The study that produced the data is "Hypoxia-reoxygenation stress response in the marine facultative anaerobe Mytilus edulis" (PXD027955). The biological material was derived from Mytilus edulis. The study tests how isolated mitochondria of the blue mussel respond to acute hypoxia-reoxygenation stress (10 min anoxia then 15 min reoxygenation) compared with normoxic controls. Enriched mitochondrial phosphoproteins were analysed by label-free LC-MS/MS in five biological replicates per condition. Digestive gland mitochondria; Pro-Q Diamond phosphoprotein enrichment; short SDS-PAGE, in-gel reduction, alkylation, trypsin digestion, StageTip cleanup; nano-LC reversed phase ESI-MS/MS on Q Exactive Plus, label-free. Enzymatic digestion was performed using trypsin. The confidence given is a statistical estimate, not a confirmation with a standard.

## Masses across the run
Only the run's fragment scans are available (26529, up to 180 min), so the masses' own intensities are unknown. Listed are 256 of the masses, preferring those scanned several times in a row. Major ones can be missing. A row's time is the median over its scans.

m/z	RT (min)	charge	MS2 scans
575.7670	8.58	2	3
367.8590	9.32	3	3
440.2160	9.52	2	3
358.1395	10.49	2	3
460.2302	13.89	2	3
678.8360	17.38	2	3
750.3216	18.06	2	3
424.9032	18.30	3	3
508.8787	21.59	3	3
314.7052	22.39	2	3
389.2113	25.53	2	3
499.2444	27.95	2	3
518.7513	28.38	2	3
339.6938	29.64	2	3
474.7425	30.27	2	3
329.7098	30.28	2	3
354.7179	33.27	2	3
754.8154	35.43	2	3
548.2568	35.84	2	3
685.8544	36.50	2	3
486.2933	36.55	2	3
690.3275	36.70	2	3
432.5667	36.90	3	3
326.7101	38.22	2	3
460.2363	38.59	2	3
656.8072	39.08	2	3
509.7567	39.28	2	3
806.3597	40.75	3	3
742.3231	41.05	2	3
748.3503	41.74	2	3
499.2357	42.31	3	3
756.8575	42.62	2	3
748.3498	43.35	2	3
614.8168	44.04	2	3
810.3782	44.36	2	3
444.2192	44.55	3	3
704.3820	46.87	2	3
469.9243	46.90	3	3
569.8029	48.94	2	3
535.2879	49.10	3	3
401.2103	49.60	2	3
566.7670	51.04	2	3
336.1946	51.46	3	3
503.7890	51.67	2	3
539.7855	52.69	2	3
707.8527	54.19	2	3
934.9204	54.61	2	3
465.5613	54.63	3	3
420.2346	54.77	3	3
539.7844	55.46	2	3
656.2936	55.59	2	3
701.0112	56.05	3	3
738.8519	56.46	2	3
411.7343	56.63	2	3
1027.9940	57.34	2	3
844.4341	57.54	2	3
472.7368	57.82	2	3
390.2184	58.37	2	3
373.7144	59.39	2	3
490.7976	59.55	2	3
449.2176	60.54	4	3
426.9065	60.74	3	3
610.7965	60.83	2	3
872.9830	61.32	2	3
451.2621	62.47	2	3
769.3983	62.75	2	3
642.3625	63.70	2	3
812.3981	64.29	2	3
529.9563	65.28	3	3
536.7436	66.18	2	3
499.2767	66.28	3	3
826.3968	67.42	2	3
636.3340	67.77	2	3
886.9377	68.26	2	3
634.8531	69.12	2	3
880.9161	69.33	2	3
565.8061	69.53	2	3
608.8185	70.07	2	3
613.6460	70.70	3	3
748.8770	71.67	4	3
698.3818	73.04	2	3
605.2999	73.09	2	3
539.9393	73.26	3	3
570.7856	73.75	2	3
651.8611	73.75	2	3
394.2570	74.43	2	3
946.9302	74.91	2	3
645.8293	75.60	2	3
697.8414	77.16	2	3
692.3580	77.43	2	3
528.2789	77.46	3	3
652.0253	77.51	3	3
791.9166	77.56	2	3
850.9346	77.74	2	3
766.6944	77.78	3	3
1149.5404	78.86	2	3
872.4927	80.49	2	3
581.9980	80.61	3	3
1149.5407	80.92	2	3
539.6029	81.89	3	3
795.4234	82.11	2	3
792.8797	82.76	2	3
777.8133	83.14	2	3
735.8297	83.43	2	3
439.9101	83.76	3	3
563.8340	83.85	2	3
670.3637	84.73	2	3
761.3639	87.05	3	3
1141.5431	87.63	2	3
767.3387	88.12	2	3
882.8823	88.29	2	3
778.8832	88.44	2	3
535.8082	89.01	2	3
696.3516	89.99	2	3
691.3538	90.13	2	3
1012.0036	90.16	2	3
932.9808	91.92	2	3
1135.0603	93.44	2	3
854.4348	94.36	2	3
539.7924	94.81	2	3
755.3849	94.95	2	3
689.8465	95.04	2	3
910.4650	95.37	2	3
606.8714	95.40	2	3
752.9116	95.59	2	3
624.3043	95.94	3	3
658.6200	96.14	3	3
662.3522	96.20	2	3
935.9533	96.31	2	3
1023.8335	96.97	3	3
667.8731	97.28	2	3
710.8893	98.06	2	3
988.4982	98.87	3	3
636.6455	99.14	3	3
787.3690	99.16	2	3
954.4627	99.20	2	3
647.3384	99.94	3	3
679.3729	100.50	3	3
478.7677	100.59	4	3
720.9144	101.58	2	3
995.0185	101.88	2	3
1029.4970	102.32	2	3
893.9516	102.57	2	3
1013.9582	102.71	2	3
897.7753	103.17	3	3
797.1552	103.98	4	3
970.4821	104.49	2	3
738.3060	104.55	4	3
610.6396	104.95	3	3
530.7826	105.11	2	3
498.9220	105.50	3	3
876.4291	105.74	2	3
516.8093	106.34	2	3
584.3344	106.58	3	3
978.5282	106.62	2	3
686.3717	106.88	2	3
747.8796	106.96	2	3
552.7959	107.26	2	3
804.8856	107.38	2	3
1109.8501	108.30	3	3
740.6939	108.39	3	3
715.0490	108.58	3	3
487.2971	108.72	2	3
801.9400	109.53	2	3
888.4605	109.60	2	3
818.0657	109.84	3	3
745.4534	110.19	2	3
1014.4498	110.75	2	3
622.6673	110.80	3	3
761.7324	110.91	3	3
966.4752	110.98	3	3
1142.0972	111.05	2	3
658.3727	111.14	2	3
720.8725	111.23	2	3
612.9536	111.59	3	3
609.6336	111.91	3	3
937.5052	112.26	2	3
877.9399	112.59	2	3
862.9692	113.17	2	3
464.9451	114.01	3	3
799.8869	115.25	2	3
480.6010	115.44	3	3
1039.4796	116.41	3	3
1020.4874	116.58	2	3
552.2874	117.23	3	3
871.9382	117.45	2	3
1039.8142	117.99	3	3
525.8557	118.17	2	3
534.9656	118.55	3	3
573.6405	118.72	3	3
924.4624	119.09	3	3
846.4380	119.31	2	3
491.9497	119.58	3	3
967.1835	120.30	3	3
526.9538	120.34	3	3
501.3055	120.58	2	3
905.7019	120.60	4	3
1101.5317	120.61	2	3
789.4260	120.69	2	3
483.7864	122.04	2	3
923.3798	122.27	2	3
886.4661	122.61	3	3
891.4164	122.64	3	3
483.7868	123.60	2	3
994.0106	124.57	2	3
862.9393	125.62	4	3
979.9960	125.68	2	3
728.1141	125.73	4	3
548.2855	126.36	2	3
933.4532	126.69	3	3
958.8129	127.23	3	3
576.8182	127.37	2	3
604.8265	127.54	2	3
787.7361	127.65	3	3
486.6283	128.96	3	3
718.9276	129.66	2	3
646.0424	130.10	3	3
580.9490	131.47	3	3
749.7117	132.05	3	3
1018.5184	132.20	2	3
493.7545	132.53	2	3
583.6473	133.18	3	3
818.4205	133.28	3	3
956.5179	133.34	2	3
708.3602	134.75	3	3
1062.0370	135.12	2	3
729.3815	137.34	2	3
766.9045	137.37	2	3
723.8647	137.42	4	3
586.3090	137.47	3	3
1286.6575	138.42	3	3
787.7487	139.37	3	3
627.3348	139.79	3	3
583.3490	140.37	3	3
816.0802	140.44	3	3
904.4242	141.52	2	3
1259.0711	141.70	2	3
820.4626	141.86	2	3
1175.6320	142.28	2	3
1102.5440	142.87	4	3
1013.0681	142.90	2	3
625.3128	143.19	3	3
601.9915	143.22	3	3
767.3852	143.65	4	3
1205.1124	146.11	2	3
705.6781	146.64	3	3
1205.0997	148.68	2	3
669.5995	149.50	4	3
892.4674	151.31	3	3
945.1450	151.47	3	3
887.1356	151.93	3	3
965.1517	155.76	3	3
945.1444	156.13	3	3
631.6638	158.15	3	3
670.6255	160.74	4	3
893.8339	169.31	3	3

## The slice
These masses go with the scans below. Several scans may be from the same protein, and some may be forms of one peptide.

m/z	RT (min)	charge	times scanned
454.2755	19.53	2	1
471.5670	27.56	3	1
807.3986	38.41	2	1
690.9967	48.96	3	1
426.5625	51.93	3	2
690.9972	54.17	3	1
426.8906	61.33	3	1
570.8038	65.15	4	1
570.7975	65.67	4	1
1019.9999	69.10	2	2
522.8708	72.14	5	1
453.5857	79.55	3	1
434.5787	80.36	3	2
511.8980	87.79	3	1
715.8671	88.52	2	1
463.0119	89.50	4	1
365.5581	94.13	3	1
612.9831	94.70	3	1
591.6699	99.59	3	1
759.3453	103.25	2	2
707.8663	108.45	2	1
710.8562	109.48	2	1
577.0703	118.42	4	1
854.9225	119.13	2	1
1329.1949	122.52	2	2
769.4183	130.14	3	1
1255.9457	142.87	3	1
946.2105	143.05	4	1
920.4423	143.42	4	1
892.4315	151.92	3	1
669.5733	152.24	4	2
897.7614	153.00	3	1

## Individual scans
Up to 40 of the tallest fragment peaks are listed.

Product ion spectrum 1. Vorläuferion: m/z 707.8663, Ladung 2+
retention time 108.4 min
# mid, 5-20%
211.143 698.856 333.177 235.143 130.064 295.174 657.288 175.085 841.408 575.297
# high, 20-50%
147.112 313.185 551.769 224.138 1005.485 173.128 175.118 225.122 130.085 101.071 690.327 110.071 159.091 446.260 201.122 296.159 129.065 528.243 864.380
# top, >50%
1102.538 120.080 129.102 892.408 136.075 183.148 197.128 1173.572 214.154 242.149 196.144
Peptide: QLAPIW(+15.99)DELGEK
Match confidence: strong, 90%
Protein: Protein disulfide-isomerase (MEDL_49254, A0A8S3TYR7)
Annotated peaks: y_9 (1102.538); y_1-H2O (129.102); y_7 (892.408); PI-CO internal (183.148); y_10 (1173.572); a_2 (214.154); b_2 (242.149); y_1 (147.112); b_3 (313.185); y_9(2+) (551.769); b_2-H2O (224.138); y_8 (1005.485); b_2-NH3 (225.122); y_1-NH3 (130.085); a_1 (101.071); y_6 (690.327); imm W (159.091); y_4 (446.260); b_3-NH3 (296.159); PIW(+15.99)D internal (528.243); PI internal (211.143); precursor-H2O(2+) (698.856); y_3 (333.177); b_3-H2O (295.174); PIW(+15.99)DE internal (657.288); y_5 (575.297)

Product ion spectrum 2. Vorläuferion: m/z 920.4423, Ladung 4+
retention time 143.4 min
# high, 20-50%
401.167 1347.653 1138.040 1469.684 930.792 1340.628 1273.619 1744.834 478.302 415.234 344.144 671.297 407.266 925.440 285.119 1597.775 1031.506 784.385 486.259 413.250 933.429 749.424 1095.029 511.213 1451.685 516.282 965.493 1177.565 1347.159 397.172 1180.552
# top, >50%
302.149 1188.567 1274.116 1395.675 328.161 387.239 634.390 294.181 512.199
Peptide: AAQGIDDIPFGITSNTDIFK(+57.02)EYEMESDGVALFK
Match confidence: very weak, 30%
Alternatives: something unlisted, moderate, 70%
Protein: Protein disulfide-isomerase (MEDL_49254, A0A8S3TYR7), if the peptide is right
Annotated peaks: PFG internal (302.149); b_4 (328.161); y_6 (634.390); y_2 (294.181); GIDD internal (401.167); y_19-H2O(2+) (1138.040); y_4 (478.302); IPFG internal (415.234); IDD internal (344.144); b_7 (671.297); y_3 (407.266); y_15(2+) (925.440); b_8 (784.385); y_7 (749.424); PFGIT internal (516.282); y_9 (965.493)

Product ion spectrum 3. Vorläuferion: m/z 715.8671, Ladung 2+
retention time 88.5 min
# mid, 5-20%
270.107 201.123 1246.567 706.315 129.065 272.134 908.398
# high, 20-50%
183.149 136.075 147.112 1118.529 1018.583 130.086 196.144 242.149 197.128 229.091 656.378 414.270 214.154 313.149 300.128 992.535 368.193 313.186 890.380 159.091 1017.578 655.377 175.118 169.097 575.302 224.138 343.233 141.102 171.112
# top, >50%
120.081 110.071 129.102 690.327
Against scan 1, the neutral mass is about 16.00 Da heavier. The peaks in common include scan 1's b_2, b_3, y_1, y_5 and y_6. Moved by the same mass: that scan's y_7 to 908.398, y_9 to 1118.529.
Peptide: QLAPIW(+31.99)DELGEK
Match confidence: strong, 90%
Protein: Protein disulfide-isomerase (MEDL_49254, A0A8S3TYR7)
Annotated peaks: y_1-H2O (129.102); y_6 (690.327); y_1 (147.112); y_9 (1118.529); y_1-NH3 (130.086); b_2 (242.149); a_2 (214.154); b_3 (313.186); y_7-H2O (890.380); imm W (159.091); y_5 (575.302); b_2-H2O (224.138); y_7 (908.398)

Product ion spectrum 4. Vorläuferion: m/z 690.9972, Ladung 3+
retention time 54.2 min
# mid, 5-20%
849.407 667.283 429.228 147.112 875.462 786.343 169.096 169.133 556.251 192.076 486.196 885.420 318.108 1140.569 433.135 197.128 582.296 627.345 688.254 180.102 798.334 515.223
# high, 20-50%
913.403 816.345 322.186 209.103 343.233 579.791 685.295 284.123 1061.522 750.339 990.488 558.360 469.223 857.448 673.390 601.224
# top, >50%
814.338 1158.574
Peptide: AHLM(+15.99)SEEVPADW(+15.99)DSKPVK
Match confidence: strong, 90%
Protein: Protein disulfide-isomerase (MEDL_49254, A0A8S3TYR7)
Annotated peaks: b_7 (814.338); y_10 (1158.574); b_8 (913.403); b_3 (322.186); b_2 (209.103); y_3 (343.233); y_10(2+) (579.791); b_6 (685.295); PAD internal (284.123); y_9 (1061.522); b_7-CH4SO (750.339); y_8 (990.488); y_5 (558.360); b_4 (469.223); y_7-H2O (857.448); y_6 (673.390); PADW(+15.99)D internal (601.224); b_8-CH4SO (849.407); b_6-H2O (667.283); y_7-H2O(2+) (429.228); y_1 (147.112); y_7 (875.462); a_7 (786.343); PA internal (169.096); VP-CO internal (169.133); b_5 (556.251); PADW(+15.99) internal (486.196); DW(+15.99) internal (318.108); y_10-H2O (1140.569); DW(+15.99)D internal (433.135); VP internal (197.128); PADW(+15.99)DS internal (688.254)

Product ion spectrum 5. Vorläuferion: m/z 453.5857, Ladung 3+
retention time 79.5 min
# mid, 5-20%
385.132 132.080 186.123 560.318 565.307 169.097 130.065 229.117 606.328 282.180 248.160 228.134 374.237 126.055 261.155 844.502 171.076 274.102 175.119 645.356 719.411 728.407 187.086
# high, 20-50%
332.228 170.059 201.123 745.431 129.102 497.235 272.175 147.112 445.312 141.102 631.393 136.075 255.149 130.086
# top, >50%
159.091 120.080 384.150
Peptide: QSADIVNWLK(+57.02)K
Match confidence: strong, 90%
Protein: Protein disulfide-isomerase (MEDL_49254, A0A8S3TYR7)
Annotated peaks: imm W (159.091); b_4-H2O (384.150); y_2 (332.228); DI-CO internal (201.123); y_5 (745.431); y_1-H2O (129.102); b_5-H2O (497.235); y_1 (147.112); y_3 (445.312); y_4 (631.393); y_1-NH3 (130.086); b_4-NH3 (385.132); DI internal (229.117); y_6 (844.502); SAD internal (274.102); y_5-NH3 (728.407)

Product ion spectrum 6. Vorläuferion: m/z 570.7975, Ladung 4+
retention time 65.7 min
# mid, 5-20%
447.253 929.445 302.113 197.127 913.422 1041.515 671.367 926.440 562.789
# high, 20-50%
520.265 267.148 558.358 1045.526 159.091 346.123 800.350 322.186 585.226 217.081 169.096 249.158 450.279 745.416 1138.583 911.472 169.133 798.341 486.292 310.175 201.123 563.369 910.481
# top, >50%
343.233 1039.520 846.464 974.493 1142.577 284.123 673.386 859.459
Compared with scan 4, this peptide measures about 209.19 Da heavier. Shared peaks include that scan's y_3, y_5 and y_6.
Peptide: LKAHLMSEEVPADWDSKPVK
Match confidence: very strong, 99%
Protein: Protein disulfide-isomerase (MEDL_49254, A0A8S3TYR7)
Annotated peaks: y_3 (343.233); b_9 (1039.520); y_8 (974.493); y_10 (1142.577); PAD internal (284.123); y_6 (673.386); y_7 (859.459); b_9(2+) (520.265); y_5 (558.358); y_9 (1045.526); imm W (159.091); SEE internal (346.123); AHL internal (322.186); PADWD internal (585.226); SE internal (217.081); PA internal (169.096); b_4 (450.279); b_10 (1138.583); VP-CO internal (169.133); b_5 (563.369); b_8 (910.481); DW internal (302.113); VP internal (197.127); y_10-H2O(2+) (562.789)

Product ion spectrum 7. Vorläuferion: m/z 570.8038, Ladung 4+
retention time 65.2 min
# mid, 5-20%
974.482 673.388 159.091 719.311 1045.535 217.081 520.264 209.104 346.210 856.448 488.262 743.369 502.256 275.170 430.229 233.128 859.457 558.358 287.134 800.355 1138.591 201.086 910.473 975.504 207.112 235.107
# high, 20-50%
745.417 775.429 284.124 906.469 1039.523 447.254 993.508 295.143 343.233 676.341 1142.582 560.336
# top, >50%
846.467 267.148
Same precursor as scan 6. The peaks in common include scan 6's b_10, y_3, y_5, y_6, y_7, y_8, y_9 and y_10.
Peptide: LKAHLMSEEVPADWDSKPVK
Match confidence: strong, 90%
Protein: Protein disulfide-isomerase (MEDL_49254, A0A8S3TYR7)
Annotated peaks: PAD internal (284.124); b_9 (1039.523); y_3 (343.233); y_10 (1142.582); y_8 (974.482); y_6 (673.388); imm W (159.091); y_9 (1045.535); b_9(2+) (520.264); y_7(2+) (430.229); y_7 (859.457); y_5 (558.358); b_10 (1138.591); b_8 (910.473)
Likely co-fragmented peptide: FFTGQITAAGK, 2+, precursor 570.81. Ions: y_3 (275.170); b_2 (295.143); y_4 (346.210); y_5 (447.254); y_6 (560.336); y_8 (745.417); y_9 (846.467)

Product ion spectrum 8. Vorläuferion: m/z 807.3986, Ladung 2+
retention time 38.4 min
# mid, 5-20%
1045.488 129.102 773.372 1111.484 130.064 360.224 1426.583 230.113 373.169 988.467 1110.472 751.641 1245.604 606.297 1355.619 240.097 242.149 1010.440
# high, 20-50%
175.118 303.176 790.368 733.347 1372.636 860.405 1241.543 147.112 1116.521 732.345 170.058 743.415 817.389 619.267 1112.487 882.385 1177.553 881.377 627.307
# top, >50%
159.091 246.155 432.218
Peptide: LQQQQQQLEEDAR
Match confidence: very strong, 99%
Protein: non-specific protein-tyrosine kinase (MEDL_32141, A0A8S3SKQ3)
Annotated peaks: y_2 (246.155); y_1 (175.118); y_11 (1372.636); y_7 (860.405); y_9 (1116.521); y_6 (732.345); y_5 (619.267); y_8 (988.467); y_11-NH3 (1355.619); b_2 (242.149)

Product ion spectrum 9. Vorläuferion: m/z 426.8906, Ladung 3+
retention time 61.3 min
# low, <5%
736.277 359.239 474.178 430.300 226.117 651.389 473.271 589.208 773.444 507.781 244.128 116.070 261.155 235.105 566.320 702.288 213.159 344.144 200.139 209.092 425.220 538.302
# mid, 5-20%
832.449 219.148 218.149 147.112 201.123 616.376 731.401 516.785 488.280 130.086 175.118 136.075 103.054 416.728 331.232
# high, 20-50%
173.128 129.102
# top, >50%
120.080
Peptide: FN(+0.98)DKDDIVIAK
Match confidence: strong, 95%
Protein: Protein disulfide-isomerase (MEDL_49254, A0A8S3TYR7)
Annotated peaks: imm F (120.080); y_1-H2O (129.102); y_2 (218.149); y_1 (147.112); y_2-NH3 (201.123); y_1-NH3 (130.086); y_3 (331.232); b_6 (736.277); N(+0.98)DKD internal (474.178); y_4 (430.300); y_7 (773.444); DK internal (244.128); a_2 (235.105); IV internal (213.159); DDI internal (344.144); y_2-H2O (200.139)

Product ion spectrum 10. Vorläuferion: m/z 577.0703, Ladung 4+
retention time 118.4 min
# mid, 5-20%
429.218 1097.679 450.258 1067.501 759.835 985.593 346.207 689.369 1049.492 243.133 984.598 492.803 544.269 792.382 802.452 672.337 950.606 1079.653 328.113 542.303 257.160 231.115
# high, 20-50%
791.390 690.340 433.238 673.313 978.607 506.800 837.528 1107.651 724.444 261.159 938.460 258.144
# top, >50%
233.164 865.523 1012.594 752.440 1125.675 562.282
Peptide: FISANRLPLIIEFTQESAQK
Match confidence: very strong, 99%
Protein: Protein disulfide-isomerase (MEDL_49254, A0A8S3TYR7)
Annotated peaks: a_2 (233.164); b_9 (1012.594); b_10 (1125.675); y_5 (562.282); y_7 (791.390); y_6 (690.340); y_4 (433.238); y_6-NH3 (673.313); b_9(2+) (506.800); b_10-H2O (1107.651); b_2 (261.159); y_8 (938.460); y_2-NH3 (258.144); SANR internal (429.218); a_10 (1097.679); b_8(2+) (450.258); y_9 (1067.501); a_9+i (985.593); y_3 (346.207); b_6 (689.369); y_9-H2O (1049.492); IE internal (243.133); a_9 (984.598); y_5-H2O (544.269); b_7 (802.452); b_6-NH3 (672.337); y_2-H2O (257.160)

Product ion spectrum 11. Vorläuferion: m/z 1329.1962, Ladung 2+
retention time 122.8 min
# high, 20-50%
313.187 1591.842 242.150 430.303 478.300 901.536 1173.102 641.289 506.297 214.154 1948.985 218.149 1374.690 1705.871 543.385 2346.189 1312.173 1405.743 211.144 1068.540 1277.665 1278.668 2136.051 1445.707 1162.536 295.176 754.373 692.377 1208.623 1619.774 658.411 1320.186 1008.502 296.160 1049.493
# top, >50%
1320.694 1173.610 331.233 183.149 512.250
Relative to scan 1, this peptide measures about 1242.66 Da heavier. The peaks in common include scan 1's b_2 and b_3. Shifted by that mass, divided by the ion's charge: scan 1's y_9(2+) to 1173.102 (y_20(2+) here).
Peptide: QLAPIWDELGEKFNDKDDIVIAK
Match confidence: very strong, 99%
Protein: Protein disulfide-isomerase (MEDL_49254, A0A8S3TYR7)
Annotated peaks: y_20(2+)+i (1173.610); y_3 (331.233); PI-CO internal (183.149); PIWD internal (512.250); b_3 (313.187); y_14 (1591.842); b_2 (242.150); y_4 (430.303); y_8 (901.536); y_20(2+) (1173.102); PIWDE internal (641.289); b_5-NH3 (506.297); a_2 (214.154); y_17 (1948.985); y_2 (218.149); y_5 (543.385); PI internal (211.144); y_11 (1277.665); y_11+i (1278.668); b_3-H2O (295.176); PIWDEL internal (754.373); b_6-NH3 (692.377); y_21(2+) (1208.623); y_6 (658.411); precursor-H2O(2+) (1320.186); b_3-NH3 (296.160); b_18-NH3(2+) (1049.493)

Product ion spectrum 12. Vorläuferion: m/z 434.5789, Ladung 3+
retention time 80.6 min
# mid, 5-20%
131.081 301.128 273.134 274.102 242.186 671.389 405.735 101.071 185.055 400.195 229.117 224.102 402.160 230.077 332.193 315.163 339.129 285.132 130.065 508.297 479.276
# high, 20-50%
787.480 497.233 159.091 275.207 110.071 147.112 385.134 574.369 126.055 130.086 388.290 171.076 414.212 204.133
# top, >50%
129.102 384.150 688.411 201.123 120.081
Relative to scan 5, the neutral mass is about 57.02 Da lighter. Recurring here: scan 5's y_1. Moved by the same mass: scan 5's y_2 to 275.207, y_3 to 388.290, y_4 to 574.369, y_5 to 688.411, y_6 to 787.480.
Peptide: QSADIVNWLKK
Match confidence: very strong, 99%
Protein: Protein disulfide-isomerase (MEDL_49254, A0A8S3TYR7)
Annotated peaks: y_1-H2O (129.102); b_4-H2O (384.150); y_5 (688.411); DI-CO internal (201.123); y_6 (787.480); b_5-H2O (497.233); imm W (159.091); y_2 (275.207); y_1 (147.112); b_4-NH3 (385.134); y_4 (574.369); y_1-NH3 (130.086); y_3 (388.290); NWL internal (414.212); NW internal (301.128); NW-CO internal (273.134); SAD internal (274.102); LK internal (242.186); y_5-NH3 (671.389); a_1 (101.071); VNW internal (400.195); DI internal (229.117); b_4 (402.160); y_8(2+) (508.297)

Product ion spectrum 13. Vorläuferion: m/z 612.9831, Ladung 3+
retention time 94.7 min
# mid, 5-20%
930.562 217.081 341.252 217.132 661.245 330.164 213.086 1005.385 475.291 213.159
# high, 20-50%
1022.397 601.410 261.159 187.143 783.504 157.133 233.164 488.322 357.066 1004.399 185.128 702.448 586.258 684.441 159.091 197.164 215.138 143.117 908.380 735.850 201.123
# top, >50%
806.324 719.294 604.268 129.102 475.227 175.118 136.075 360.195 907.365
Peptide: KVLFITLDTSDEDNAR
Match confidence: very strong, 99%
Protein: Protein disulfide-isomerase (MEDL_49254, A0A8S3TYR7)
Annotated peaks: y_7 (806.324); y_6 (719.294); y_5 (604.268); y_4 (475.227); y_1 (175.118); y_3 (360.195); y_8 (907.365); y_9 (1022.397); b_5 (601.410); LF internal (261.159); IT-CO internal (187.143); LF-CO internal (233.164); b_4 (488.322); y_9-H2O (1004.399); b_6 (702.448); y_5-H2O (586.258); b_6-H2O (684.441); IT internal (215.138); b_8 (930.562); DT internal (217.081); b_3 (341.252); TLD internal (330.164); y_9-NH3 (1005.385); LFIT internal (475.291); VL internal (213.159)

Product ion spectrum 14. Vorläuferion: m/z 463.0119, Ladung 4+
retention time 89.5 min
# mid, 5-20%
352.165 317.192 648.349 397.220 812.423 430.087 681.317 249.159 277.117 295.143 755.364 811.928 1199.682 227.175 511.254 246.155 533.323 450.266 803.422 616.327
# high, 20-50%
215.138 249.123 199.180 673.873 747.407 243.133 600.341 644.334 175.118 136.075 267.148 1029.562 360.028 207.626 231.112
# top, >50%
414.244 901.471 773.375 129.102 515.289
Peptide: ILEFFGLKKEETPAAR
Match confidence: very strong, 99%
Protein: Protein disulfide-isomerase (MEDL_49254, A0A8S3TYR7)
Annotated peaks: y_4 (414.244); y_8 (901.471); y_7 (773.375); y_5 (515.289); LE-CO internal (215.138); EF-CO internal (249.123); a_2 (199.180); y_12(2+) (673.873); y_13(2+) (747.407); LE internal (243.133); y_11(2+) (600.341); y_6 (644.334); y_1 (175.118); FF-CO internal (267.148); y_9 (1029.562); y_4(2+) (207.626); FFG internal (352.165); y_3 (317.192); y_4-NH3 (397.220); y_14(2+)+i (812.423); EF internal (277.117); FF internal (295.143); y_7-H2O (755.364); y_14(2+) (811.928); b_2 (227.175); y_2 (246.155); y_14-NH3(2+) (803.422)

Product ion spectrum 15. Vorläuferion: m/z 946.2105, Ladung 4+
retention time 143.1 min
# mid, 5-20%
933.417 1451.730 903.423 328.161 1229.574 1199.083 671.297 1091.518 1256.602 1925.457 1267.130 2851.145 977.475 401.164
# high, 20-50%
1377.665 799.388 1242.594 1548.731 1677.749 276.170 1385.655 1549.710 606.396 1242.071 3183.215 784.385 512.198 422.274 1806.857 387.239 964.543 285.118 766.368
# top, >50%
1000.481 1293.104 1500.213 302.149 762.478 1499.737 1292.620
Peptide: AAQGIDDIPFGITSNTDIFKEYEM(+31.99)ESDGVALFKK
Match confidence: weak, 40%
Alternatives: something unlisted, weak, 60%
Protein: Protein disulfide-isomerase (MEDL_49254, A0A8S3TYR7), if the peptide is right
Annotated peaks: PFG internal (302.149); y_7 (762.478); y_26(2+) (1499.737); y_22(2+) (1292.620); y_24(2+) (1377.665); y_20(3+) (799.388); y_13 (1548.731); y_14 (1677.749); FK internal (276.170); y_12 (1385.655); y_5 (606.396); y_21(2+) (1242.071); b_8 (784.385); y_3 (422.274); y_9 (964.543); b_8-H2O (766.368); y_15(2+) (903.423); b_4 (328.161); b_22(2+) (1199.083); b_7 (671.297); y_11 (1256.602); GIDD internal (401.164)

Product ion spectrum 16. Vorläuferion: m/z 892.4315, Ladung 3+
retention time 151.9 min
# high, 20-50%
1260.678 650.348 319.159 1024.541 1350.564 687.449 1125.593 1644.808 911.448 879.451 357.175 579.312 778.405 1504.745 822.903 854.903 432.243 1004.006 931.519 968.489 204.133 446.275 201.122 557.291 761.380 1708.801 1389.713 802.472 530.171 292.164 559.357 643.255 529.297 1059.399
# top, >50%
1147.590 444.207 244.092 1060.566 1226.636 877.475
Peptide: YKPDSDDLSEEAVTTFVQAFLDGK
Match confidence: very strong, 99%
Protein: Protein disulfide-isomerase (MEDL_49254, A0A8S3TYR7)
Annotated peaks: y_11 (1226.636); y_8 (877.475); y_6 (650.348); y_3 (319.159); y_9 (1024.541); b_12 (1350.564); y_10 (1125.593); y_5 (579.312); y_7 (778.405); y_4 (432.243); y_2 (204.133); y_7-NH3 (761.380); PDSDD internal (530.171); b_2 (292.164); PDSDDL internal (643.255)

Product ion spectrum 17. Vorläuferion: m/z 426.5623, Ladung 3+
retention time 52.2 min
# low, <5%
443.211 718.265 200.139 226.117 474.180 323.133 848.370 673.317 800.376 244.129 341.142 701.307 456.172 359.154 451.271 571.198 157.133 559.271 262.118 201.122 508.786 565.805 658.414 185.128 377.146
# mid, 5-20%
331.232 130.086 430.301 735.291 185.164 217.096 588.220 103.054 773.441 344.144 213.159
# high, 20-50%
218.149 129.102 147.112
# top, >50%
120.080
Relative to scan 9, the neutral mass is about 0.98 Da lighter. Recurring here: that scan's y_1, y_2, y_3, y_4 and y_7. Shifted by that mass: scan 9's b_6 to 735.291.
Peptide: FNDKDDIVIAK
Match confidence: very strong, 99%
Protein: Protein disulfide-isomerase (MEDL_49254, A0A8S3TYR7)
Annotated peaks: imm F (120.080); y_2 (218.149); y_1-H2O (129.102); y_1 (147.112); y_3 (331.232); y_1-NH3 (130.086); y_4 (430.301); b_6 (735.291); IV-CO internal (185.164); y_7 (773.441); DDI internal (344.144); IV internal (213.159); DDIV internal (443.211); b_6-NH3 (718.265); y_2-H2O (200.139); DKDD internal (474.180); b_7 (848.370); DK internal (244.129); DKD internal (359.154); y_8(2+) (451.271); IA-CO internal (157.133); b_2 (262.118); y_2-NH3 (201.122); y_9(2+) (508.786); y_10(2+) (565.805); y_6 (658.414); IA internal (185.128); b_3 (377.146)

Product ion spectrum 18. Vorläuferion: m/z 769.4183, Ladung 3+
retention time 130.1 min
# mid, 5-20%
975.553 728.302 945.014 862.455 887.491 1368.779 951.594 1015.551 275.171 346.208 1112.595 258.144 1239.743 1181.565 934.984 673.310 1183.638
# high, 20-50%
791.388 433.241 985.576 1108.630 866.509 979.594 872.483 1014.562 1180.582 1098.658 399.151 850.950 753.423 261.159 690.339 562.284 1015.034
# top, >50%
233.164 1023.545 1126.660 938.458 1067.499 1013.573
Relative to scan 10, the neutral mass is about 0.98 Da heavier. Recurring here: scan 10's b_2, y_3, y_4, y_5, y_6, y_7, y_8 and y_9. Moved by the same mass: scan 10's b_9 to 1013.573, b_10 to 1126.660.
Peptide: FISAN(+0.98)RLPLIIEFTQESAQK
Match confidence: strong, 85%
Alternatives: something unlisted, very weak, 15%
Protein: Protein disulfide-isomerase (MEDL_49254, A0A8S3TYR7)
Annotated peaks: a_2 (233.164); y_18(2+) (1023.545); b_10 (1126.660); y_8 (938.458); y_9 (1067.499); b_9 (1013.573); y_7 (791.388); y_4 (433.241); a_9 (985.576); y_10 (1180.582); a_10 (1098.658); b_2 (261.159); y_6 (690.339); y_5 (562.284); y_18-NH3(2+) (1015.034); b_12 (1368.779); y_2 (275.171); y_3 (346.208); y_2-NH3 (258.144); b_11 (1239.743); y_6-NH3 (673.310)

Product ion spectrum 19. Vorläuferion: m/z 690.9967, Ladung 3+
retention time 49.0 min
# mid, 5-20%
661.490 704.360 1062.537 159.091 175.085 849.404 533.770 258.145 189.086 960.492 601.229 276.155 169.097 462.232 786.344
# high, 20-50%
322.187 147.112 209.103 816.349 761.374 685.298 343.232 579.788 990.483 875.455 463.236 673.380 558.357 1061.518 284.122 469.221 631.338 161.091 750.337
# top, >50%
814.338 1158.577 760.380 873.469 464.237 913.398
Same precursor as scan 4, but 5 min earlier. The peaks in common include that scan's y_3, y_5, y_6, y_7, y_8, y_9, y_10 and y_10(2+).
Peptide: AHLM(+15.99)SEEVPADW(+15.99)DSKPVK
Match confidence: strong, 90%
Protein: Protein disulfide-isomerase (MEDL_49254, A0A8S3TYR7)
Annotated peaks: b_7 (814.338); y_10 (1158.577); b_8 (913.398); b_3 (322.187); y_1 (147.112); b_2 (209.103); b_6 (685.298); y_3 (343.232); y_10(2+) (579.788); y_8 (990.483); y_7 (875.455); y_6 (673.380); y_5 (558.357); y_9 (1061.518); PAD internal (284.122); b_4 (469.221); b_7-CH4SO (750.337); imm W (159.091); b_8-CH4SO (849.404); PA internal (169.097); a_7 (786.344)

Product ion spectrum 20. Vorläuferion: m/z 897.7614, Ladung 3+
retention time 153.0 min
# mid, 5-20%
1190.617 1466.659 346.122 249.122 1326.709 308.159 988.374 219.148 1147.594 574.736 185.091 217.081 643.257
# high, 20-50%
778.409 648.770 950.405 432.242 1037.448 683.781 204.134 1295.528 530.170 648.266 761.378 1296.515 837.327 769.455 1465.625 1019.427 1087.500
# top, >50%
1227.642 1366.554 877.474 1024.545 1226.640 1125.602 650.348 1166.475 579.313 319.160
Peptide: YKP(+15.99)DSDDLSEEAVTTFVQAFLDGK
Match confidence: weak, 50%
Alternatives: something unlisted, weak, 50%
Protein: Protein disulfide-isomerase (MEDL_49254, A0A8S3TYR7), if the peptide is right
Annotated peaks: y_11+i (1227.642); b_12 (1366.554); y_8 (877.474); y_9 (1024.545); y_11 (1226.640); y_10 (1125.602); y_6 (650.348); b_10 (1166.475); y_5 (579.313); y_3 (319.160); y_7 (778.409); b_11(2+)+i (648.770); b_8 (950.405); y_4 (432.242); b_9 (1037.448); b_12(2+) (683.781); y_2 (204.134); b_11 (1295.528); b_11(2+) (648.266); y_7-NH3 (761.378); b_7 (837.327); b_13 (1465.625); b_9-H2O (1019.427); SEE internal (346.122); TF internal (249.122); b_10-H2O(2+) (574.736); SE internal (217.081)

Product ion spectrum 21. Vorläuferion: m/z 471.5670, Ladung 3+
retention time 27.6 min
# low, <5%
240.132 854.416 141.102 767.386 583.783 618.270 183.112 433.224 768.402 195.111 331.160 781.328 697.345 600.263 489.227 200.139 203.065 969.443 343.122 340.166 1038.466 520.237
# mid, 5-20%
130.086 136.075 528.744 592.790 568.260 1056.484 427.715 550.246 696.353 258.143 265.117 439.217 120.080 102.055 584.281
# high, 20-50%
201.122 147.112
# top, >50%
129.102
Peptide: DLKSDSAKEYEK
Match confidence: very strong, 99%
Protein: Protein disulfide-isomerase (MEDL_49254, A0A8S3TYR7)
Annotated peaks: y_1-H2O (129.102); a_2 (201.122); y_1 (147.112); y_1-NH3 (130.086); imm Y (136.075); y_9(2+) (528.744); y_10(2+) (592.790); y_4 (568.260); y_9 (1056.484); y_7(2+) (427.715); y_4-H2O (550.246); y_5 (696.353); y_2-H2O (258.143); y_3 (439.217); imm E (102.055); y_10-NH3(2+) (584.281); y_7 (854.416); y_6 (767.386); y_10-H2O(2+) (583.783); y_11(3+) (433.224); KSD internal (331.160); AK internal (200.139); SD internal (203.065); y_8 (969.443); y_5-NH3(2+) (340.166); y_9-H2O (1038.466)

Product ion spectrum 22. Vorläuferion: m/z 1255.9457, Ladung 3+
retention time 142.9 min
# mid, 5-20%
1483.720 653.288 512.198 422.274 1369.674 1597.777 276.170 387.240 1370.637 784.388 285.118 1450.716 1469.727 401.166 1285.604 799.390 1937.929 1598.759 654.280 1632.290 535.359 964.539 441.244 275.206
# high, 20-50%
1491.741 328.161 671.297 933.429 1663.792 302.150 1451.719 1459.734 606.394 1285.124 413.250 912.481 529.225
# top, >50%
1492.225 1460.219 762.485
Peptide: AAQGIDDIPFGITSNTDIFKEYEM(+15.99)ESDGVALFKK
Match confidence: strong, 90%
Protein: Protein disulfide-isomerase (MEDL_49254, A0A8S3TYR7)
Annotated peaks: y_7 (762.485); b_4 (328.161); b_7 (671.297); PFG internal (302.150); y_5 (606.394); a_5 (413.250); b_7-H2O (653.288); y_3 (422.274); y_12 (1369.674); y_14-CH4SO (1597.777); b_8 (784.388); GIDD internal (401.166); y_4 (535.359); y_9 (964.539); b_5 (441.244); y_2 (275.206)

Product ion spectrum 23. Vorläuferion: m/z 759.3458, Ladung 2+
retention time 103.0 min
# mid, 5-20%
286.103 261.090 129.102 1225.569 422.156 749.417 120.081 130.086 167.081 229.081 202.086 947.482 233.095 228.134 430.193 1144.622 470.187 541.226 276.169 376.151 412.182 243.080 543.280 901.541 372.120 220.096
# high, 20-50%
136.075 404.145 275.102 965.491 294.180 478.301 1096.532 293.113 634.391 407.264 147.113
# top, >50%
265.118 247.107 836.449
Peptide: EYEMESDGVALFK
Match confidence: very strong, 99%
Protein: Protein disulfide-isomerase (MEDL_49254, A0A8S3TYR7)
Annotated peaks: a_2 (265.118); y_8 (836.449); imm Y (136.075); b_3-H2O (404.145); b_2-H2O (275.102); y_9 (965.491); y_2 (294.180); y_4 (478.301); y_10 (1096.532); b_2 (293.113); y_6 (634.391); y_3 (407.264); y_1 (147.113); EM internal (261.090); y_1-H2O (129.102); y_11 (1225.569); b_3 (422.156); y_7 (749.417); imm F (120.081); y_1-NH3 (130.086); y_9-H2O (947.482); EM-CO internal (233.095); GVA internal (228.134); y_2-H2O (276.169); EM-H2O internal (243.080)

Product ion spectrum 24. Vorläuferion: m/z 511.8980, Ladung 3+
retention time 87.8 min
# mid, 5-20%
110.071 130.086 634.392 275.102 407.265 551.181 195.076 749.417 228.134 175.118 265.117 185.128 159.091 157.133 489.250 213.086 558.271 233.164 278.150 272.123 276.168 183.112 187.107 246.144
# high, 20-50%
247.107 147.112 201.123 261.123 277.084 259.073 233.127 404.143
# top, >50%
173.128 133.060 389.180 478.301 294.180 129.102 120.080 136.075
Compared with scan 23, this peptide measures about 16.00 Da heavier. The peaks in common include that scan's y_1, y_2, y_3, y_4, y_6 and y_7.
Peptide: EYEM(+15.99)ESDGVALFK
Match confidence: very strong, 99%
Protein: Protein disulfide-isomerase (MEDL_49254, A0A8S3TYR7)
Annotated peaks: y_4 (478.301); y_2 (294.180); y_1-H2O (129.102); imm F (120.080); imm Y (136.075); y_1 (147.112); b_3-H2O (404.143); y_1-NH3 (130.086); y_6 (634.392); b_2-H2O (275.102); y_3 (407.265); b_4-H2O (551.181); y_7 (749.417); GVA internal (228.134); a_2 (265.117); DGV internal (272.123); y_2-H2O (276.168)

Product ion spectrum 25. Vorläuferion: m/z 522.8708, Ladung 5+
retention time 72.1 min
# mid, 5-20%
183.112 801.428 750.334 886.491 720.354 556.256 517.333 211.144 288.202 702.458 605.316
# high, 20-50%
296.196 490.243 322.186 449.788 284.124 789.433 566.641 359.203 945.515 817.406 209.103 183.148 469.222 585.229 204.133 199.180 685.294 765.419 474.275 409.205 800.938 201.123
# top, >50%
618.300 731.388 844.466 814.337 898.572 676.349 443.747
Against scan 4, this peptide measures about 539.35 Da heavier. The peaks in common include scan 4's b_2, b_3, b_4, b_5, b_6 and b_7.
Peptide: AHLM(+15.99)SEEVPADWDSKPVK(+57.02)TLVGK
Match confidence: strong, 90%
Protein: Protein disulfide-isomerase (MEDL_49254, A0A8S3TYR7)
Annotated peaks: b_7 (814.337); y_8 (898.572); b_3 (322.186); y_8(2+) (449.788); PAD internal (284.124); y_15(3+) (566.641); b_2 (209.103); b_4 (469.222); PADWD internal (585.229); y_2 (204.133); b_6 (685.294); y_13(2+) (765.419); y_14(2+) (800.938); b_7-CH4SO (750.334); b_5 (556.256); y_5 (517.333); y_6 (702.458)

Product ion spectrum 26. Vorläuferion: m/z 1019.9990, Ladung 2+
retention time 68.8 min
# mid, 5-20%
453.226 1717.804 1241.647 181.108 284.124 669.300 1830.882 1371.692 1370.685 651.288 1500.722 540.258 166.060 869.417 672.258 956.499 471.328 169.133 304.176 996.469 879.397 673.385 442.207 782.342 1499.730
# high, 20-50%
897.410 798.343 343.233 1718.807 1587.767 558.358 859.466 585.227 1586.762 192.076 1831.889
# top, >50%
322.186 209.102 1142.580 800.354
Compared with scan 19, the neutral mass is about 31.98 Da lighter. Shared peaks include scan 19's b_2, b_3, y_3, y_5 and y_6.
Peptide: AHLMSEEVPADWDSKPVK
Match confidence: very strong, 99%
Protein: Protein disulfide-isomerase (MEDL_49254, A0A8S3TYR7)
Annotated peaks: b_3 (322.186); b_2 (209.102); y_10 (1142.580); b_8 (897.410); b_7 (798.343); y_3 (343.233); y_15+i (1718.807); y_14+i (1587.767); y_5 (558.358); y_7 (859.466); PADWD internal (585.227); y_14 (1586.762); y_16+i (1831.889); b_4 (453.226); y_15 (1717.804); y_11 (1241.647); a_2 (181.108); PAD internal (284.124); b_6 (669.300); y_16 (1830.882); y_12+i (1371.692); y_12 (1370.685); b_6-H2O (651.288); y_13+i (1500.722); b_5 (540.258); a_8 (869.417); PADWDS internal (672.258); y_4 (471.328); b_3-H2O (304.176); b_8-H2O (879.397); y_6 (673.385); y_13 (1499.730)

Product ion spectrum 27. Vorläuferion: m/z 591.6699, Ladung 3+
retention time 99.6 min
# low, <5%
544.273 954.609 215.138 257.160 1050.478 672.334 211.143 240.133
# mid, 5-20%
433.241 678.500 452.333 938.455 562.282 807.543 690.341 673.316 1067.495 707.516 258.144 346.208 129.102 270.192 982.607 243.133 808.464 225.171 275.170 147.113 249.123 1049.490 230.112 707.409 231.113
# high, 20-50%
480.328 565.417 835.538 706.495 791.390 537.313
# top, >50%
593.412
Relative to scan 10, the neutral mass is about 532.26 Da lighter. Shared peaks include scan 10's y_3, y_4, y_5, y_6, y_7, y_8 and y_9. Moved by the same mass: scan 10's b_7 to 270.192 (b_2 here), b_9 to 480.328 (b_4 here), b_10 to 593.412 (b_5 here).
Peptide: RLPLIIEFTQESAQK
Match confidence: very strong, 99%
Protein: Protein disulfide-isomerase (MEDL_49254, A0A8S3TYR7)
Annotated peaks: b_5 (593.412); b_4 (480.328); a_5 (565.417); b_7 (835.538); b_6 (706.495); y_7 (791.390); y_4 (433.241); a_6 (678.500); a_4 (452.333); y_8 (938.455); y_5 (562.282); a_7 (807.543); y_6 (690.341); y_6-NH3 (673.316); y_9 (1067.495); y_2-NH3 (258.144); y_3 (346.208); y_1-H2O (129.102); b_2 (270.192); b_8 (982.607); IE internal (243.133); y_2 (275.170); y_1 (147.113); FT internal (249.123); y_9-H2O (1049.490); TQ internal (230.112); FT-H2O internal (231.113); y_5-H2O (544.273); a_8 (954.609); IE-CO internal (215.138); y_2-H2O (257.160); y_9-NH3 (1050.478); y_6-H2O (672.334); LP internal (211.143)

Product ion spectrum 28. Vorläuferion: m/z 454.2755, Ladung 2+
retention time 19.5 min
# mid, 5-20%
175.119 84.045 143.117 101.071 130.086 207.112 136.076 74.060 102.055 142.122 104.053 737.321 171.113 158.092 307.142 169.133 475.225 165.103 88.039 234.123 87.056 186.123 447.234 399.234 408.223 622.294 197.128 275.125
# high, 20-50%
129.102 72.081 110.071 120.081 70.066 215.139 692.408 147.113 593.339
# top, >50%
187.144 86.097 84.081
Peptide: TLVGKNFK with an M+1 precursor
Match confidence: strong, 95%
Protein: Protein disulfide-isomerase (MEDL_49254, A0A8S3TYR7)
Annotated peaks: a_2 (187.144); imm L/I (86.097); imm K-NH3 (84.081); y_1-H2O (129.102); imm V (72.081); imm F (120.081); b_2 (215.139); y_6 (692.408); y_1 (147.113); y_5 (593.339); y_1-NH3 (130.086); a_1 (74.060); imm N (87.056); GK internal (186.123); GKNF internal (447.234); VGKN internal (399.234); y_3 (408.223); b_2-H2O (197.128)

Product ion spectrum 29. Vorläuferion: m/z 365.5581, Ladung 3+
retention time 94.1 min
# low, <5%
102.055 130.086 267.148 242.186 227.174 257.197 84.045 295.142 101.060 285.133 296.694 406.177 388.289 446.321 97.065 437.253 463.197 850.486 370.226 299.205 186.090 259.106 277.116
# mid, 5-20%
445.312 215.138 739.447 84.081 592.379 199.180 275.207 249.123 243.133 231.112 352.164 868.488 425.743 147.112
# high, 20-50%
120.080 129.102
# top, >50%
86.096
Relative to scan 14, the neutral mass is about 754.37 Da lighter. The peaks in common include that scan's b_2. Shifted by that mass, divided by the ion's charge: scan 14's y_12(2+) to 296.694 (y_5(2+) here), y_13(2+) to 370.226 (y_6(2+) here).
Peptide: ILEFFGLKK
Match confidence: very strong, 99%
Protein: Protein disulfide-isomerase (MEDL_49254, A0A8S3TYR7)
Annotated peaks: imm L/I (86.096); imm F (120.080); y_1-H2O (129.102); y_4 (445.312); LE-CO internal (215.138); y_6 (739.447); imm K-NH3 (84.081); y_5 (592.379); a_2 (199.180); y_2 (275.207); EF-CO internal (249.123); LE internal (243.133); FFG internal (352.164); y_7 (868.488); y_7-H2O(2+) (425.743); y_1 (147.112); imm E (102.055); y_1-NH3 (130.086); FF-CO internal (267.148); LK internal (242.186); b_2 (227.174); y_2-H2O (257.197); imm E-H2O (84.045); FF internal (295.142); y_5(2+) (296.694); y_3 (388.289); y_7-H2O (850.486); y_6(2+) (370.226); GLK internal (299.205); EF-H2O internal (259.106); EF internal (277.116)

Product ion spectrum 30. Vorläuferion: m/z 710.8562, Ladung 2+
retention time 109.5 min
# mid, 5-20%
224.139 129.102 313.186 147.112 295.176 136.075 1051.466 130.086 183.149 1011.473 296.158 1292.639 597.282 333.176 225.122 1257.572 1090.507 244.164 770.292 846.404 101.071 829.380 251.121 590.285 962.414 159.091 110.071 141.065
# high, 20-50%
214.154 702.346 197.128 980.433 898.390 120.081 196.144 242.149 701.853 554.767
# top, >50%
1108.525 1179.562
Relative to scan 1, the neutral mass is about 5.98 Da heavier. Recurring here: scan 1's b_2, b_3, y_1 and y_3. Shifted by that mass, divided by the ion's charge: scan 1's y_7 to 898.390, y_8 to 1011.473, y_9 to 1108.525, y_9(2+) to 554.767, y_10 to 1179.562.
Peptide: QLAPIWDELGEK with a sodium ion in place of a proton (+21.982 Da) (unlocalised)
Match confidence: strong, 90%
Protein: Protein disulfide-isomerase (MEDL_49254, A0A8S3TYR7)
Annotated peaks: y_9 (1108.525); y_10 (1179.562); a_2 (214.154); precursor-NH3(2+) (702.346); y_7 (898.390); b_2 (242.149); precursor-H2O(2+) (701.853); y_9(2+) (554.767); b_2-H2O (224.139); y_1-H2O (129.102); b_3 (313.186); y_1 (147.112); b_3-H2O (295.176); y_1-NH3 (130.086); y_8 (1011.473); b_3-NH3 (296.158); y_11 (1292.639); y_3 (333.176); b_2-NH3 (225.122); b_11-NH3 (1257.572); y_9-H2O (1090.507); b_7 (846.404); a_1 (101.071); b_7-NH3 (829.380); y_10(2+) (590.285); imm W (159.091)

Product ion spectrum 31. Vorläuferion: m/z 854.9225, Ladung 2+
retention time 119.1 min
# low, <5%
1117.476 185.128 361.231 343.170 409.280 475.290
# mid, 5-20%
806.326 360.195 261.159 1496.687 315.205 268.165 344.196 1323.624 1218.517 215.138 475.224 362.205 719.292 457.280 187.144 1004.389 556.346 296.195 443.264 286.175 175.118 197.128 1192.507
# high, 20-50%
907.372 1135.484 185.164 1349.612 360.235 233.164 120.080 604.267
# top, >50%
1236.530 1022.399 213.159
Relative to scan 13, the neutral mass is about 128.10 Da lighter. Shared peaks include that scan's y_1, y_3, y_4, y_5, y_6, y_7, y_8 and y_9. Moved by the same mass: scan 13's b_3 to 213.159 (b_2 here).
Peptide: VLFITLDTSDEDNAR
Match confidence: very strong, 99%
Protein: Protein disulfide-isomerase (MEDL_49254, A0A8S3TYR7)
Annotated peaks: y_11 (1236.530); y_9 (1022.399); b_2 (213.159); y_8 (907.372); y_10 (1135.484); a_2 (185.164); y_12 (1349.612); LF-CO internal (233.164); imm F (120.080); y_5 (604.267); y_7 (806.326); y_3 (360.195); LF internal (261.159); y_13 (1496.687); FIT-H2O internal (344.196); y_11-H2O (1218.517); IT internal (215.138); y_4 (475.224); FIT internal (362.205); y_6 (719.292); IT-CO internal (187.144); y_9-H2O (1004.389); b_5-H2O (556.346); y_1 (175.118); IT-H2O internal (197.128); y_10-H2O (1117.476); y_3-NH3 (343.170); LFIT internal (475.290)

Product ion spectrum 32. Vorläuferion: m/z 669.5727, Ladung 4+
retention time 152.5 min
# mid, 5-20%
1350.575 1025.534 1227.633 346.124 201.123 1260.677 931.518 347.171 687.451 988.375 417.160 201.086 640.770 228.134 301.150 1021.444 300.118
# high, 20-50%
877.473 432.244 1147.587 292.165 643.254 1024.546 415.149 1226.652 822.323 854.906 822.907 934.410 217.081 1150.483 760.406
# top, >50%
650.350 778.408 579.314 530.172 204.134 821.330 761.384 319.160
The same neutral mass as scan 16, in a different charge state. The peaks in common include scan 16's y_2, y_3, y_4, y_5, y_6, y_7, y_8 and y_9.
Peptide: YKPDSDDLSEEAVTTFVQAFLDGK
Match confidence: very strong, 99%
Protein: Protein disulfide-isomerase (MEDL_49254, A0A8S3TYR7)
Annotated peaks: y_6 (650.350); y_7 (778.408); y_5 (579.314); PDSDD internal (530.172); y_2 (204.134); b_7 (821.330); y_7-NH3 (761.384); y_3 (319.160); y_8 (877.473); y_4 (432.244); b_2 (292.165); PDSDDL internal (643.254); y_9 (1024.546); b_8 (934.410); SE internal (217.081); b_10 (1150.483); b_12 (1350.575); SEE internal (346.124); LS internal (201.123); QAF internal (347.171); SEEA internal (417.160); EA internal (201.086); VQ internal (228.134); y_3-H2O (301.150); b_9 (1021.444); PDS internal (300.118)

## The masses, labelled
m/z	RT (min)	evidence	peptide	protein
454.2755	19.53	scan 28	TLVGKNFK with an M+1 precursor	Protein disulfide-isomerase (A0A8S3TYR7)
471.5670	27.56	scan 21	DLKSDSAKEYEK	Protein disulfide-isomerase (A0A8S3TYR7)
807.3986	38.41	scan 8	LQQQQQQLEEDAR	non-specific protein-tyrosine kinase (A0A8S3SKQ3)
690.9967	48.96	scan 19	AHLM(+15.99)SEEVPADW(+15.99)DSKPVK	Protein disulfide-isomerase (A0A8S3TYR7)
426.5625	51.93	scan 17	FNDKDDIVIAK	Protein disulfide-isomerase (A0A8S3TYR7)
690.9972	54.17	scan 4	AHLM(+15.99)SEEVPADW(+15.99)DSKPVK	Protein disulfide-isomerase (A0A8S3TYR7)
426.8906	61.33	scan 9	FN(+0.98)DKDDIVIAK	Protein disulfide-isomerase (A0A8S3TYR7)
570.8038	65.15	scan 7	LKAHLMSEEVPADWDSKPVK	Protein disulfide-isomerase (A0A8S3TYR7)
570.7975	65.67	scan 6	LKAHLMSEEVPADWDSKPVK	Protein disulfide-isomerase (A0A8S3TYR7)
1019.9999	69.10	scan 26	AHLMSEEVPADWDSKPVK	Protein disulfide-isomerase (A0A8S3TYR7)
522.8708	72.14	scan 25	AHLM(+15.99)SEEVPADWDSKPVK(+57.02)TLVGK	Protein disulfide-isomerase (A0A8S3TYR7)
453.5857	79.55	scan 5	QSADIVNWLK(+57.02)K	Protein disulfide-isomerase (A0A8S3TYR7)
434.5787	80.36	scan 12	QSADIVNWLKK	Protein disulfide-isomerase (A0A8S3TYR7)
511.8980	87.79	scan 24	EYEM(+15.99)ESDGVALFK	Protein disulfide-isomerase (A0A8S3TYR7)
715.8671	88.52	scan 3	QLAPIW(+31.99)DELGEK	Protein disulfide-isomerase (A0A8S3TYR7)
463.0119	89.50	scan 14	ILEFFGLKKEETPAAR	Protein disulfide-isomerase (A0A8S3TYR7)
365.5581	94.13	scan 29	ILEFFGLKK	Protein disulfide-isomerase (A0A8S3TYR7)
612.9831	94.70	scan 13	KVLFITLDTSDEDNAR	Protein disulfide-isomerase (A0A8S3TYR7)
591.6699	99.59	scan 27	RLPLIIEFTQESAQK	Protein disulfide-isomerase (A0A8S3TYR7)
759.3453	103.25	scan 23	EYEMESDGVALFK	Protein disulfide-isomerase (A0A8S3TYR7)
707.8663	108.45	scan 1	QLAPIW(+15.99)DELGEK	Protein disulfide-isomerase (A0A8S3TYR7)
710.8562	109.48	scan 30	QLAPIWDELGEK and a sodium ion in place of a proton (+21.982 Da), position not fixed by the fragments	Protein disulfide-isomerase (A0A8S3TYR7)
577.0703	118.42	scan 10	FISANRLPLIIEFTQESAQK	Protein disulfide-isomerase (A0A8S3TYR7)
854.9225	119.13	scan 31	VLFITLDTSDEDNAR	Protein disulfide-isomerase (A0A8S3TYR7)
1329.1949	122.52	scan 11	QLAPIWDELGEKFNDKDDIVIAK	Protein disulfide-isomerase (A0A8S3TYR7)
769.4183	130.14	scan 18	FISAN(+0.98)RLPLIIEFTQESAQK	Protein disulfide-isomerase (A0A8S3TYR7)
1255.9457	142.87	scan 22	AAQGIDDIPFGITSNTDIFKEYEM(+15.99)ESDGVALFKK	Protein disulfide-isomerase (A0A8S3TYR7)
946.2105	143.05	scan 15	AAQGIDDIPFGITSNTDIFKEYEM(+31.99)ESDGVALFKK (only a guess)	Protein disulfide-isomerase (A0A8S3TYR7), if the peptide is right
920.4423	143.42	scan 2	AAQGIDDIPFGITSNTDIFK(+57.02)EYEMESDGVALFK (only a guess)	Protein disulfide-isomerase (A0A8S3TYR7), if the peptide is right
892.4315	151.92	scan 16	YKPDSDDLSEEAVTTFVQAFLDGK	Protein disulfide-isomerase (A0A8S3TYR7)
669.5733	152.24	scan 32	YKPDSDDLSEEAVTTFVQAFLDGK	Protein disulfide-isomerase (A0A8S3TYR7)
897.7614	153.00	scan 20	YKP(+15.99)DSDDLSEEAVTTFVQAFLDGK (only a guess)	Protein disulfide-isomerase (A0A8S3TYR7), if the peptide is right

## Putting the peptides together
- Scans 1, 3, 4, 5, 6, 7, 9, 10, 11, 12, 13, 14, 16, 17, 18, 19, 21, 22, 23, 24, 25, 26, 27, 28, 29, 30, 31 and 32: 18 peptides of Protein disulfide-isomerase (MEDL_49254, A0A8S3TYR7). These scans cover residues 117-127, 159-204, 224-243, 281-312, 323-374 and 398-420 of its 497 residues. Scans 2, 15 and 20 may belong here too.